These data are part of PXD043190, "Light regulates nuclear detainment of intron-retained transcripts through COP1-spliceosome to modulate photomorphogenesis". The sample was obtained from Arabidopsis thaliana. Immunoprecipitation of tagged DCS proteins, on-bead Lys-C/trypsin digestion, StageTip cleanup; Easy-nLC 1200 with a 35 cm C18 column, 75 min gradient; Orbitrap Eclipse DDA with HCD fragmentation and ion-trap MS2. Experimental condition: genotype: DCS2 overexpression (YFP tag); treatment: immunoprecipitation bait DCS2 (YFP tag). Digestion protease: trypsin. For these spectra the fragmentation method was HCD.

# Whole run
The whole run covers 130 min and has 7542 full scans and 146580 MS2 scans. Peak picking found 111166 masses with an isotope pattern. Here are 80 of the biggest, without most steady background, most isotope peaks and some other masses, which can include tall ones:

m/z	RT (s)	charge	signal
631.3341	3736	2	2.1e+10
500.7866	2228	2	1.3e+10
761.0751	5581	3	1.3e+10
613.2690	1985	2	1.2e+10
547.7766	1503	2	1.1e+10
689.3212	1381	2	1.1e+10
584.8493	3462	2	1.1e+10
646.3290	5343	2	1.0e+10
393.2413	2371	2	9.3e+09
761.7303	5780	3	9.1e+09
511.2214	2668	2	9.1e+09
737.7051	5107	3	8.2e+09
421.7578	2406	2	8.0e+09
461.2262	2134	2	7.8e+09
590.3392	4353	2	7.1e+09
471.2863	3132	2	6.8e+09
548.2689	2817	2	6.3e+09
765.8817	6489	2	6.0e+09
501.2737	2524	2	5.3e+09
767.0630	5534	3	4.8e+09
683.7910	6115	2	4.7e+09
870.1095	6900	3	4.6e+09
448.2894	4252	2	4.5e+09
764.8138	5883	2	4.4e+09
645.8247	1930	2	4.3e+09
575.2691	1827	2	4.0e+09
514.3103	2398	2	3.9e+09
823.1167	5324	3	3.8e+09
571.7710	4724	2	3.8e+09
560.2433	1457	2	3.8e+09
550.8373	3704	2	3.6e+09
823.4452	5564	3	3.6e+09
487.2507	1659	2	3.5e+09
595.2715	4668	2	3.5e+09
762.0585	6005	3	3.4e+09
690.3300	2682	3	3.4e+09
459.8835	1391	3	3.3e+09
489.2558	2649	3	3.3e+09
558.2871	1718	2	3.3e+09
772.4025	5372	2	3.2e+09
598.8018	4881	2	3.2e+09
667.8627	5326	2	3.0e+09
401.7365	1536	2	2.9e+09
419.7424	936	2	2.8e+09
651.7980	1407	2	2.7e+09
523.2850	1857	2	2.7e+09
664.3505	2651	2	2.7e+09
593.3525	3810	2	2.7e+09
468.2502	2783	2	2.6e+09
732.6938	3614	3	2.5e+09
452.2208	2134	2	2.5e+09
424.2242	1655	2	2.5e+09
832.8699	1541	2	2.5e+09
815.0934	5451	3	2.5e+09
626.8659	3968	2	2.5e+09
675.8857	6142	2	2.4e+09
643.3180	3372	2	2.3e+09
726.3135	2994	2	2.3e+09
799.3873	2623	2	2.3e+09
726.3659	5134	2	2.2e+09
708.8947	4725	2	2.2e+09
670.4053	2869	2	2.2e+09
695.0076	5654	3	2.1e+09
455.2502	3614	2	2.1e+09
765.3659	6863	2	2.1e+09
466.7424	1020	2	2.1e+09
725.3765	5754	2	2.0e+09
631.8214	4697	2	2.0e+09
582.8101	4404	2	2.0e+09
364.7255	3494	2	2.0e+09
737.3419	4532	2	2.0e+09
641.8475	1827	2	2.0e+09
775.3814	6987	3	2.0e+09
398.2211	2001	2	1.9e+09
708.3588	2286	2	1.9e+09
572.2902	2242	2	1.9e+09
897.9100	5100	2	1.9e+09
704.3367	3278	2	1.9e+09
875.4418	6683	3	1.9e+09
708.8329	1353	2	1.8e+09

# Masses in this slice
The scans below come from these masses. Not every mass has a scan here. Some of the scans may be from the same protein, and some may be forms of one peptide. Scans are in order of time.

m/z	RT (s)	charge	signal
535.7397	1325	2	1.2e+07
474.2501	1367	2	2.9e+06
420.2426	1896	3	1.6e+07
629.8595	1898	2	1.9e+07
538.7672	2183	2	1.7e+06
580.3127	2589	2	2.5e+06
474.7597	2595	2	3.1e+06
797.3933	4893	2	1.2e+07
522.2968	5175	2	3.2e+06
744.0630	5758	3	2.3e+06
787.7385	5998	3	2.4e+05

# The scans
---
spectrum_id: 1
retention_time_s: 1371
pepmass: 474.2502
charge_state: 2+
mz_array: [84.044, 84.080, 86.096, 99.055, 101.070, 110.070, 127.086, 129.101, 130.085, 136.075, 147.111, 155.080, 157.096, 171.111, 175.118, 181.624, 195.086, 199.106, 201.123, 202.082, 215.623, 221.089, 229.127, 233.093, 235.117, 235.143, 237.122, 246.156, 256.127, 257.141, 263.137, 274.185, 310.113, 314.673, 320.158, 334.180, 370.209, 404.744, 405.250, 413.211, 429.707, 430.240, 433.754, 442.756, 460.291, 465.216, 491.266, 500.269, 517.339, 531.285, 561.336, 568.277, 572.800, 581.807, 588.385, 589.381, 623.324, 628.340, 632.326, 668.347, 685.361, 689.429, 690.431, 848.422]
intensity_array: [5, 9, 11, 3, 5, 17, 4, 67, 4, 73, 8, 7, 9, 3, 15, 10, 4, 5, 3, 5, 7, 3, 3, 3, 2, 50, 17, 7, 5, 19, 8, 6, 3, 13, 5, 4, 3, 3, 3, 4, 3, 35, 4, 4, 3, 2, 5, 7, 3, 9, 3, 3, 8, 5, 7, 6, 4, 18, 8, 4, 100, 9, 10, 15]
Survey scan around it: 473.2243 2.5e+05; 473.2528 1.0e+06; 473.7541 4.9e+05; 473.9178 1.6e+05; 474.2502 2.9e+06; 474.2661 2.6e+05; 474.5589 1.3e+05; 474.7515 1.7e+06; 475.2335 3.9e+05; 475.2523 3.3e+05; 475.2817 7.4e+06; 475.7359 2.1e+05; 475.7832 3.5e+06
Identified fragments:
- y1 +R, 175.118
- y4 +PTG, 430.240
- y4++, 215.623
- y5 +T, 531.285
- y6 +P, 628.340
- y6++, 314.673
- y7 +G, 685.361
- y8 +Y, 848.422
- b2 +VY, 263.137
- b3 +G, 320.158
- y4-NH3, 413.211
- y5-H2O++, 257.141
- y7-H2O++, 334.180
- a2, 235.143
- int GP-CO, 127.086
- int GP, 155.080
- int PT-CO, 171.111
- int PT, 199.106
- int YG, 221.089
- int GPT, 256.127
- imm Y, 136.075
Best match: VYGPTPTGR (confidence 0.99)
Protein: NADPH--cytochrome P450 reductase 1 (ATR1, Q9SB48)

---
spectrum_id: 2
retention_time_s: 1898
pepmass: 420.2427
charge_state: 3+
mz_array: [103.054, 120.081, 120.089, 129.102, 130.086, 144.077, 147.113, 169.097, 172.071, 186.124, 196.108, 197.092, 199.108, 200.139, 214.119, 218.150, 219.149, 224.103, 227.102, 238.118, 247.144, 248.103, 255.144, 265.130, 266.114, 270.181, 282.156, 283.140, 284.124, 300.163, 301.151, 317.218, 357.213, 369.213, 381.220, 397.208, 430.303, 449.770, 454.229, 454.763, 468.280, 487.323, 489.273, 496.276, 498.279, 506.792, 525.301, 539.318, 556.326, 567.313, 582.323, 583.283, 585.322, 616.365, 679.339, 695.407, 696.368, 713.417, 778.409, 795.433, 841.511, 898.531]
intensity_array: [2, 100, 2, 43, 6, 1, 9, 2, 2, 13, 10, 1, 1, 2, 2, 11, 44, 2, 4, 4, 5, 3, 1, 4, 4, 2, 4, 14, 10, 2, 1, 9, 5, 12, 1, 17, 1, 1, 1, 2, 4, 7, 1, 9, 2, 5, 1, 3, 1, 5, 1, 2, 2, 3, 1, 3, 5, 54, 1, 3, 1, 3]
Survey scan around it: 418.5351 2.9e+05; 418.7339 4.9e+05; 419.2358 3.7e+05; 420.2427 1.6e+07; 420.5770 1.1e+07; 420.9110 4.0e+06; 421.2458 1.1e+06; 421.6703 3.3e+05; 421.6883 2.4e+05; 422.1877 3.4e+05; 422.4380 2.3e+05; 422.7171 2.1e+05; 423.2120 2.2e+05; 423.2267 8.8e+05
Identified fragments:
- y1 +K, 147.113
- y2 +A, 218.150
- y3 +V, 317.218
- y4 +I, 430.303
- y5 +G, 487.323
- y6 +E, 616.365
- y7 +P, 713.417
- y7++, 357.213
- y8 +K, 841.511
- y9 +G, 898.531
- y9++, 449.770
- y10++ +N, 506.792
- y11++ +V, 556.326
- b2 +FV, 247.144
- y1-H2O, 129.102
- y1-NH3, 130.086
- y2-H2O, 200.139
- y7-H2O, 695.407
- y10-NH3++, 498.279
- a2, 219.149
- int NG-CO, 144.077
- int NG, 172.071
- int GK, 186.124
- int PE-CO, 199.108
- int VN, 214.119
- int PE, 227.102
- int PEG-H2O, 266.114
- int GIV, 270.181
- int PEG, 284.124
- int PEGI, 397.208
- int PEGIV, 496.276
- int PEGIVA, 567.313
- imm F, 120.081
Best match: FVNGKPEGIVAK (confidence 0.99)
Protein: Photosystem II reaction center PSB28 protein, chloroplastic (PSB28, Q8W0Y8)

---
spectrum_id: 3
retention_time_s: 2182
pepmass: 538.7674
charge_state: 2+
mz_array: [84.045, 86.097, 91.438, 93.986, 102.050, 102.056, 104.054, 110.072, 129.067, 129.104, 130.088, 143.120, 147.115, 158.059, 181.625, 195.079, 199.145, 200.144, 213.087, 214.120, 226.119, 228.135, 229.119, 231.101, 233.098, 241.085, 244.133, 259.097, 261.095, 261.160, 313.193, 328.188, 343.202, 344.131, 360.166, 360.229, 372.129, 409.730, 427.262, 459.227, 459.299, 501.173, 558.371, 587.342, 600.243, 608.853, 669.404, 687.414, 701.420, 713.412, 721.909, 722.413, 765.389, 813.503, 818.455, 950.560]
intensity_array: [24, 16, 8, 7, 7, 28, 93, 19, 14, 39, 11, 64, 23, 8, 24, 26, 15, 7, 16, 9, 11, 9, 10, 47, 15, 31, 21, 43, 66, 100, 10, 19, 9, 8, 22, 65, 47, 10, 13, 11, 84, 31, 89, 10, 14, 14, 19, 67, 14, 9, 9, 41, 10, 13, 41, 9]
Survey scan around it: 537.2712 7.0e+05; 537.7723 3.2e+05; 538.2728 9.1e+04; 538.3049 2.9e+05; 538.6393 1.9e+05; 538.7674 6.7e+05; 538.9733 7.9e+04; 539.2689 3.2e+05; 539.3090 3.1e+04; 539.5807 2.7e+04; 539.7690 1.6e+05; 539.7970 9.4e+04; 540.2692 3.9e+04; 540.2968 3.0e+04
Identified fragments:
- y1 +K, 147.115
- y2 +N, 261.160
- y3 +V, 360.229
- y4 +V, 459.299
- y5 +V, 558.371
- y6 +E, 687.414
- y7 +M, 818.455
- y7++, 409.730
- b2 +EE, 259.097
- y1-H2O, 129.104
- y1-NH3, 130.088
- y2-NH3, 244.133
- y3-NH3, 343.202
- y6-H2O, 669.404
- b2-H2O, 241.085
- b3-H2O, 372.129
- b4-H2O, 501.173
- b5-H2O, 600.243
- a1, 102.056
- a2, 231.101
- int VV, 199.145
- int VN, 214.120
- int EM-CO, 233.098
- int EM, 261.095
- int VVN, 313.193
- int MEV, 360.166
- int EVVV, 427.262
- imm E-H2O, 84.045
- imm M, 104.054
Best match: EEMEVVVNK (confidence 0.99)
Protein: Glutaredoxin-C1 (GRXC1, Q8L8T2)

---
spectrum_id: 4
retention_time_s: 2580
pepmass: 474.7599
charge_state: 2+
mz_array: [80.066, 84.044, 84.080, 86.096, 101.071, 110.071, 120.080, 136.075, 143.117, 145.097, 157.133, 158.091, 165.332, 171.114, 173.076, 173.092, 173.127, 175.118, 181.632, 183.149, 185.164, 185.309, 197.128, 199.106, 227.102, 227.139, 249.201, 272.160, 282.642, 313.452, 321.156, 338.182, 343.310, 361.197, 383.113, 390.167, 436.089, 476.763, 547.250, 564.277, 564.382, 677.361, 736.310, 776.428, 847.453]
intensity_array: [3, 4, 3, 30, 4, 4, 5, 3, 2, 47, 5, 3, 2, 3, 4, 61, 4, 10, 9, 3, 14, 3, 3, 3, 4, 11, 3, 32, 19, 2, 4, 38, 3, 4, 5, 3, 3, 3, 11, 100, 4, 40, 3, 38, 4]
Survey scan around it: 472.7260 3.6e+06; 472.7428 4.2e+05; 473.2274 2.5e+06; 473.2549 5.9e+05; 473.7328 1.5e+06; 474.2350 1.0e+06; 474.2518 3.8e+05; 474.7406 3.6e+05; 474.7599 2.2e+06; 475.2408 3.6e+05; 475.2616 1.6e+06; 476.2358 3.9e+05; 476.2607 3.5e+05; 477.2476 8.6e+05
Identified fragments:
- y1 +R, 175.118
- y2 +Y, 338.182
- y4 +PE, 564.277
- y4++, 282.642
- y5 +I, 677.361
- y6 +V, 776.428
- b2 +TA, 173.092
- b3 +V, 272.160
- y1-NH3, 158.091
- y2-NH3, 321.156
- y4-NH3, 547.250
- a2, 145.097
- int AV-CO, 143.117
- int AV, 171.114
- int PE-CO, 199.106
- int PE, 227.102
- int PEY, 390.167
- imm E-H2O, 84.044
- imm L/I, 86.096
- imm Y, 136.075
Best match: TAVIPEYR (confidence 0.99)
Protein: NADPH--cytochrome P450 reductase 1 (ATR1, Q9SB48)

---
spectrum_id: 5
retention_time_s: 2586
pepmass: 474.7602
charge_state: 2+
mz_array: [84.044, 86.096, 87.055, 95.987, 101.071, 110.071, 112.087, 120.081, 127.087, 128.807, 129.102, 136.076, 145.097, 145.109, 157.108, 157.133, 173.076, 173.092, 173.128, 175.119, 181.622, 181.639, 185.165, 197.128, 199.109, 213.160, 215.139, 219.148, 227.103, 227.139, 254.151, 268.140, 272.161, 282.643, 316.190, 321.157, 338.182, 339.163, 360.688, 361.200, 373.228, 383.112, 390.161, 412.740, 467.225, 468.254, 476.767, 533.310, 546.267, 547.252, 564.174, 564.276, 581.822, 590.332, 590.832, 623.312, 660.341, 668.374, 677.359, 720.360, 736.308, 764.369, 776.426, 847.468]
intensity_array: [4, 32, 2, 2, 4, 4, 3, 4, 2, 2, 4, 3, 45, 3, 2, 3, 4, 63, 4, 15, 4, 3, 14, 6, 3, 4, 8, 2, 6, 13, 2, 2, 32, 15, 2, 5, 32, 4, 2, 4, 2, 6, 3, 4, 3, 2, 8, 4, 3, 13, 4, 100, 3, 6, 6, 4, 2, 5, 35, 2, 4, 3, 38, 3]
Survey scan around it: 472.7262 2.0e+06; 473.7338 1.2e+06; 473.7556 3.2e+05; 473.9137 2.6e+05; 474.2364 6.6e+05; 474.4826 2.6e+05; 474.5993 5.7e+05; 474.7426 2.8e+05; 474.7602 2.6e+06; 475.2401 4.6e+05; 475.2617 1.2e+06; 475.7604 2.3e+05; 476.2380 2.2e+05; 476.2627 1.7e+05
The same precursor as scan 4 and at about the same time. Shared peaks include that scan's b2, b3, y1, y2, y4, y4++, y5 and y6.
Identified fragments:
- y1 +R, 175.119
- y2 +Y, 338.182
- y3 +E, 467.225
- y4 +P, 564.276
- y4++, 282.643
- y5 +I, 677.359
- y6 +V, 776.426
- y7 +A, 847.468
- b2 +TA, 173.092
- b3 +V, 272.161
- y1-H2O, 157.108
- y2-NH3, 321.157
- y4-H2O, 546.267
- y4-NH3, 547.252
- y5-NH3, 660.341
- b3-H2O, 254.151
- a2, 145.097
- int VI-CO, 185.165
- int PE-CO, 199.109
- int VI, 213.160
- int PE, 227.103
- imm E-H2O, 84.044
- imm L/I, 86.096
- imm R-NH3, 112.087
- imm Y, 136.076
Best match: TAVIPEYR (confidence 0.99)
Protein: NADPH--cytochrome P450 reductase 1 (ATR1, Q9SB48)

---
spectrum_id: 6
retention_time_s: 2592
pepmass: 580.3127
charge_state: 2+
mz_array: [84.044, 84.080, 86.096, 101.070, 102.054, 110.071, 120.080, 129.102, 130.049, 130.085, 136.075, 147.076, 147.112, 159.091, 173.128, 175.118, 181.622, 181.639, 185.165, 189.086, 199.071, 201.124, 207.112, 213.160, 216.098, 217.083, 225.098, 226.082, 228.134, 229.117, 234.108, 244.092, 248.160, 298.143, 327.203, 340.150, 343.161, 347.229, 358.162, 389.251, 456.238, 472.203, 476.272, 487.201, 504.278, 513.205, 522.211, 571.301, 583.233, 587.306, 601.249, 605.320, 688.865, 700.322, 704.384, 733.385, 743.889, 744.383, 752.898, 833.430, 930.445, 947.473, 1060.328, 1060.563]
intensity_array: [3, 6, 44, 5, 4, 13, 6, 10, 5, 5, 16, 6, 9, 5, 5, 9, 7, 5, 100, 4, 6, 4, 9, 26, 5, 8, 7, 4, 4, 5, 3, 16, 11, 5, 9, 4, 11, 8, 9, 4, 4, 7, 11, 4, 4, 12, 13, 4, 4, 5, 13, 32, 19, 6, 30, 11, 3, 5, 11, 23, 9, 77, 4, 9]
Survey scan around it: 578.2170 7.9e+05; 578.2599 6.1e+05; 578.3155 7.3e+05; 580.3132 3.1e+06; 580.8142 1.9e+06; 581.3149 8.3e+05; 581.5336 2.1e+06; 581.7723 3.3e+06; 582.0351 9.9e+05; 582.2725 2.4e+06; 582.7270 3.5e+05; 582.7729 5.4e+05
Identified fragments:
- y1 +K, 147.112
- y2 +T, 248.160
- y3 +V, 347.229
- y4 +E, 476.272
- y5 +E, 605.320
- y6 +V, 704.384
- y7 +E, 833.430
- y8 +N, 947.473
- y9 +I, 1060.563
- b2 +VI, 213.160
- b3 +N, 327.203
- b4 +E, 456.238
- y1-H2O, 129.102
- y1-NH3, 130.085
- y5-H2O, 587.306
- y8-NH3, 930.445
- a2, 185.165
- precursor-H2O++, 571.301
- int VT-CO, 173.128
- int VT, 201.124
- int NE-CO, 216.098
- int NE-H2O, 226.082
- int IN, 228.134
- int EV, 229.117
- int NE, 244.092
- int EVE-H2O, 340.150
- int NEV, 343.161
- int EVE, 358.162
- int NEVE, 472.203
- int EVEE, 487.201
- imm E-H2O, 84.044
- imm K-NH3, 84.080
- imm L/I, 86.096
- imm E, 102.054
Best match: VINEVEEVTK (confidence 0.99)
Protein: Dehydrodolichyl diphosphate synthase 2 (At5g58770, Q56Y11)

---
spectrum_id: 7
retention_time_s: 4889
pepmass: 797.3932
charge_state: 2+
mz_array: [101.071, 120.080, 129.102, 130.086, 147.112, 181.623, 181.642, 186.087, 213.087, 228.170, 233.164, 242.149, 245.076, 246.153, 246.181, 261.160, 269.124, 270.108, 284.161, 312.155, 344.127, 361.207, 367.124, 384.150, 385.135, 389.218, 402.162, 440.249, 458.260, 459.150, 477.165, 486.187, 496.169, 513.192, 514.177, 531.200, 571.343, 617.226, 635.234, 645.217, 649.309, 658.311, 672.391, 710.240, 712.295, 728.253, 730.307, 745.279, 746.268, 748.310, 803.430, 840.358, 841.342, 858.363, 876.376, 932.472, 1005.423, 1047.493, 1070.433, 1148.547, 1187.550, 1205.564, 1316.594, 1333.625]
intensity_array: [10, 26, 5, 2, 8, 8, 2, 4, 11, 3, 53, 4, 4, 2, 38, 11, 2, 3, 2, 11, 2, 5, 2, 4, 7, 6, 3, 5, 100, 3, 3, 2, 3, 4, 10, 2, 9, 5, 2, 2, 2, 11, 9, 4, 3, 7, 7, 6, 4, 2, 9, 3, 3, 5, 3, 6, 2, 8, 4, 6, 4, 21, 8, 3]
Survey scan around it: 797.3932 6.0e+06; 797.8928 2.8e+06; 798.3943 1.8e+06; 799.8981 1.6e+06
Identified fragments:
- y1 +K, 147.112
- y2 +V, 246.181
- y3 +D, 361.207
- y4 +P, 458.260
- y5 +I, 571.343
- y6 +T, 672.391
- y7 +M, 803.430
- y8 +E, 932.472
- y9 +D, 1047.493
- y10 +T, 1148.547
- y11 +G, 1205.564
- y12 +Q, 1333.625
- b2 +FI, 261.160
- b3 +Q, 389.218
- y1-H2O, 129.102
- y1-NH3, 130.086
- y2-H2O, 228.170
- y4-H2O, 440.249
- y11-H2O, 1187.550
- y12-NH3, 1316.594
- y12-H2O++, 658.311
- b9-H2O, 1005.423
- a2, 233.164
- int QG, 186.087
- int PD, 213.087
- int IQ, 242.149
- int DE, 245.076
- int PDV, 312.155
- int QGTD, 402.162
- int TDEM, 477.165
- imm Q, 101.071
- imm F, 120.080
Best match: FIQGTDEMTIPDVK (confidence 0.99)
Protein: Photosystem II reaction center PSB28 protein, chloroplastic (PSB28, Q8W0Y8)

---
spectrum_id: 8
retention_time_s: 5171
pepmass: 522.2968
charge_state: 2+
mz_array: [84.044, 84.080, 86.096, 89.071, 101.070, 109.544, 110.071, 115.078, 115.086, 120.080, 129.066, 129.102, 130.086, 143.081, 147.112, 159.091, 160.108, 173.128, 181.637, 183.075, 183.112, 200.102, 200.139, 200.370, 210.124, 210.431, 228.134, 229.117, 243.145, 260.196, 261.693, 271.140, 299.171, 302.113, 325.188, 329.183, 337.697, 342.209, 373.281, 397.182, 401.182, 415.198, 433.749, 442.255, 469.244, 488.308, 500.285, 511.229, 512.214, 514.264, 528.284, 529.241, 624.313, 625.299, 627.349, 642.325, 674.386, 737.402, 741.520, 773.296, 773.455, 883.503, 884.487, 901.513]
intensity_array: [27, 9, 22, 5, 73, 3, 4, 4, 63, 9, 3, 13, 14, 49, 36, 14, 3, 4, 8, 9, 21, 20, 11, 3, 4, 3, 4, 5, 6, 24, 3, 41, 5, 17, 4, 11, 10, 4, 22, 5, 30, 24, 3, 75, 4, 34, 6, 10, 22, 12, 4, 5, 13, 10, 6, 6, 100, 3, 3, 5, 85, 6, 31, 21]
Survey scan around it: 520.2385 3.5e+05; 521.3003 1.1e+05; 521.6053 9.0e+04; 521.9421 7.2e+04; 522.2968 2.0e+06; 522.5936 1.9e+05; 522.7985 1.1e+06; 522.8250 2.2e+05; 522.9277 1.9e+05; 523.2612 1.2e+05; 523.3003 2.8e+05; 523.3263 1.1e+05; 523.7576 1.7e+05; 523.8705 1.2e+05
Identified fragments:
- y1 +K, 147.112
- y2 +I, 260.196
- y3 +L, 373.281
- y4 +D, 488.308
- y5 +W, 674.386
- y5++, 337.697
- y6 +V, 773.455
- y7 +Q, 901.513
- b2 +AA, 143.081
- b3 +Q, 271.140
- y1-H2O, 129.102
- y1-NH3, 130.086
- y5-NH3++, 329.183
- y7-H2O, 883.503
- y7-NH3, 884.487
- y7-H2O++, 442.255
- a2, 115.086
- a3, 243.145
- int AQ, 200.102
- int QV-CO, 200.139
- int QV, 228.134
- int DL, 229.117
- int AQV, 299.171
- int WD, 302.113
- int VWD, 401.182
- int WDL, 415.198
- int VWDL, 514.264
- int WDLI, 528.284
- int QVWD, 529.241
- imm Q-NH3, 84.044
- imm K-NH3, 84.080
- imm L/I, 86.096
- imm Q, 101.070
- imm W, 159.091
Best match: AAQVWDLIK (confidence 0.99)
Protein: NADPH--cytochrome P450 reductase 1 (ATR1, Q9SB48)

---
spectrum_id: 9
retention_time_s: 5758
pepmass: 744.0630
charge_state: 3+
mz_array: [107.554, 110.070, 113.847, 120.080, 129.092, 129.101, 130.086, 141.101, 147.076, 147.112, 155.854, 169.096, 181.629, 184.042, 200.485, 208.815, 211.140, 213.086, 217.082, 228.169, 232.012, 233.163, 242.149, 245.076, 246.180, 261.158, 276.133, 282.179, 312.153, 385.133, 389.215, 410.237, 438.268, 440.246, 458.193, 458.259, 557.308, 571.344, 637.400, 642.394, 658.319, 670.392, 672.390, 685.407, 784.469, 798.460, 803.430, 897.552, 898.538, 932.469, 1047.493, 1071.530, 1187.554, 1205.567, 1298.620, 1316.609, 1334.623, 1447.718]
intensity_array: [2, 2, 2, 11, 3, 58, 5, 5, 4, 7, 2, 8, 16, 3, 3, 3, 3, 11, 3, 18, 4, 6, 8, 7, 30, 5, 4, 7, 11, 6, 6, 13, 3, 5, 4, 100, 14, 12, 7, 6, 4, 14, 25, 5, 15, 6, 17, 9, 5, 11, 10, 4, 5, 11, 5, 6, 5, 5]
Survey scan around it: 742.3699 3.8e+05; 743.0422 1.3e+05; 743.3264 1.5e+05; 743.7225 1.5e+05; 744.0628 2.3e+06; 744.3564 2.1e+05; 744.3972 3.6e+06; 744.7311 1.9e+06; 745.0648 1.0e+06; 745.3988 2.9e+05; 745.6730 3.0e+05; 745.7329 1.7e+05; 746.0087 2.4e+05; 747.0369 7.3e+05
Compared with scan 7, the neutral mass is about 636.40 Da heavier. Recurring here: scan 7's y2, y4, y5, y6, y7, y8, y9 and y11. Shifted by that mass: scan 7's b2 to 897.552 (b8 here).
Identified fragments:
- y1 +K, 147.112
- y2 +V, 246.180
- y4 +PD, 458.259
- y5 +I, 571.344
- y6 +T, 672.390
- y7 +M, 803.430
- y8 +E, 932.469
- y9 +D, 1047.493
- y11 +GT, 1205.567
- b2 +VK, 228.169
- b6, 637.400
- b7 +F, 784.469
- b8 +I, 897.552
- y1-H2O, 129.101
- y1-NH3, 130.086
- y4-H2O, 440.246
- y11-H2O, 1187.554
- y12-NH3, 1316.609
- b2-NH3, 211.140
- int PA-CO, 141.101
- int PA, 169.096
- int PD, 213.086
- int TD, 217.082
- int FI-CO, 233.163
- int LQ, 242.149
- int DE, 245.076
- int FI, 261.158
- int QF, 276.133
- int PAL, 282.179
- int PDV, 312.153
- int LQF, 389.215
- int PALQ, 410.237
- int PALQF, 557.308
- int PALQFI, 670.392
- imm F, 120.080
Best match: VKPALQFIQGTDEMTIPDVK (confidence 0.99)
Protein: Photosystem II reaction center PSB28 protein, chloroplastic (PSB28, Q8W0Y8)

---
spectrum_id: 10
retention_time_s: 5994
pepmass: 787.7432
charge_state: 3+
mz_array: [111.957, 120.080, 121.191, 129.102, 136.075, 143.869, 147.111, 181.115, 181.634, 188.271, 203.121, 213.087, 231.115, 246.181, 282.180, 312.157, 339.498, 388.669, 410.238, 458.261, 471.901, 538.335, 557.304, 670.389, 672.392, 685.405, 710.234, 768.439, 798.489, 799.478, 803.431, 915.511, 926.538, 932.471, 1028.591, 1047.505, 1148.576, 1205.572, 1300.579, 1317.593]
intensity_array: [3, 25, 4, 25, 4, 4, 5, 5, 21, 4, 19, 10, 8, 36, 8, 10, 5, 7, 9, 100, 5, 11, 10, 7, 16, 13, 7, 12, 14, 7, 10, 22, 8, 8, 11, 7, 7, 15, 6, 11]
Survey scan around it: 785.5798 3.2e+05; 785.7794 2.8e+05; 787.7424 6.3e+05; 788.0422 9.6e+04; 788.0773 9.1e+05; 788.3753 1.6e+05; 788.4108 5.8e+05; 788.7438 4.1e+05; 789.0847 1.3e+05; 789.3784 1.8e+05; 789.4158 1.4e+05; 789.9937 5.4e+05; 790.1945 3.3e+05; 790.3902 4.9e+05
Relative to scan 9, this peptide measures about 131.04 Da heavier. Recurring here: scan 9's y1, y2, y4, y6, y7, y8, y9 and y11. Shifted by that mass: that scan's b6 to 768.439 (b7 here), b7 to 915.511 (b8 here), b8 to 1028.591 (b9 here).
Identified fragments:
- y1 +K, 147.111
- y2 +V, 246.181
- y4 +PD, 458.261
- y6 +TI, 672.392
- y7 +M, 803.431
- y8 +E, 932.471
- y9 +D, 1047.505
- y11 +GT, 1205.572
- b2 +MV, 231.115
- b7, 768.439
- b8 +F, 915.511
- b9 +I, 1028.591
- y1-H2O, 129.102
- a2, 203.121
- int PD, 213.087
- int PAL, 282.180
- int PDV, 312.157
- int PALQ, 410.238
- int PALQF, 557.304
- int PALQFI, 670.389
- imm F, 120.080
Best match: MVKPALQFIQGTDEMTIPDVK (confidence 0.99)
Protein: Photosystem II reaction center PSB28 protein, chloroplastic (PSB28, Q8W0Y8)

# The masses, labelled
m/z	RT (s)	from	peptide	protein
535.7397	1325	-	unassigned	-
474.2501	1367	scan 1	VYGPTPTGR	ATR1
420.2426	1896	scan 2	FVNGKPEGIVAK	PSB28
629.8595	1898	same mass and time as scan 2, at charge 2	FVNGKPEGIVAK	PSB28
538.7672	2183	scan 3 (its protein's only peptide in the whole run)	EEMEVVVNK	GRXC1 (rests on one peptide)
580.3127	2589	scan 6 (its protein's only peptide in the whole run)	VINEVEEVTK	At5g58770 (rests on one peptide)
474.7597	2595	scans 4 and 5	TAVIPEYR	ATR1
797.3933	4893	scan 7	FIQGTDEMTIPDVK	PSB28
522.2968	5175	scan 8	AAQVWDLIK	ATR1
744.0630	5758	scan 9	VKPALQFIQGTDEMTIPDVK	PSB28
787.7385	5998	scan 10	MVKPALQFIQGTDEMTIPDVK	PSB28

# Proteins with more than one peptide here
- Scans 1, 4, 5 and 8: 3 peptides of NADPH--cytochrome P450 reductase 1 (ATR1, Q9SB48). These scans cover residues 255-262, 492-500 and 629-637 of its 692 residues.
- Scans 2, 7, 9 and 10: 4 peptides of Photosystem II reaction center PSB28 protein, chloroplastic (PSB28, Q8W0Y8). These scans cover residues 69-89 and 141-152 of its 183 residues.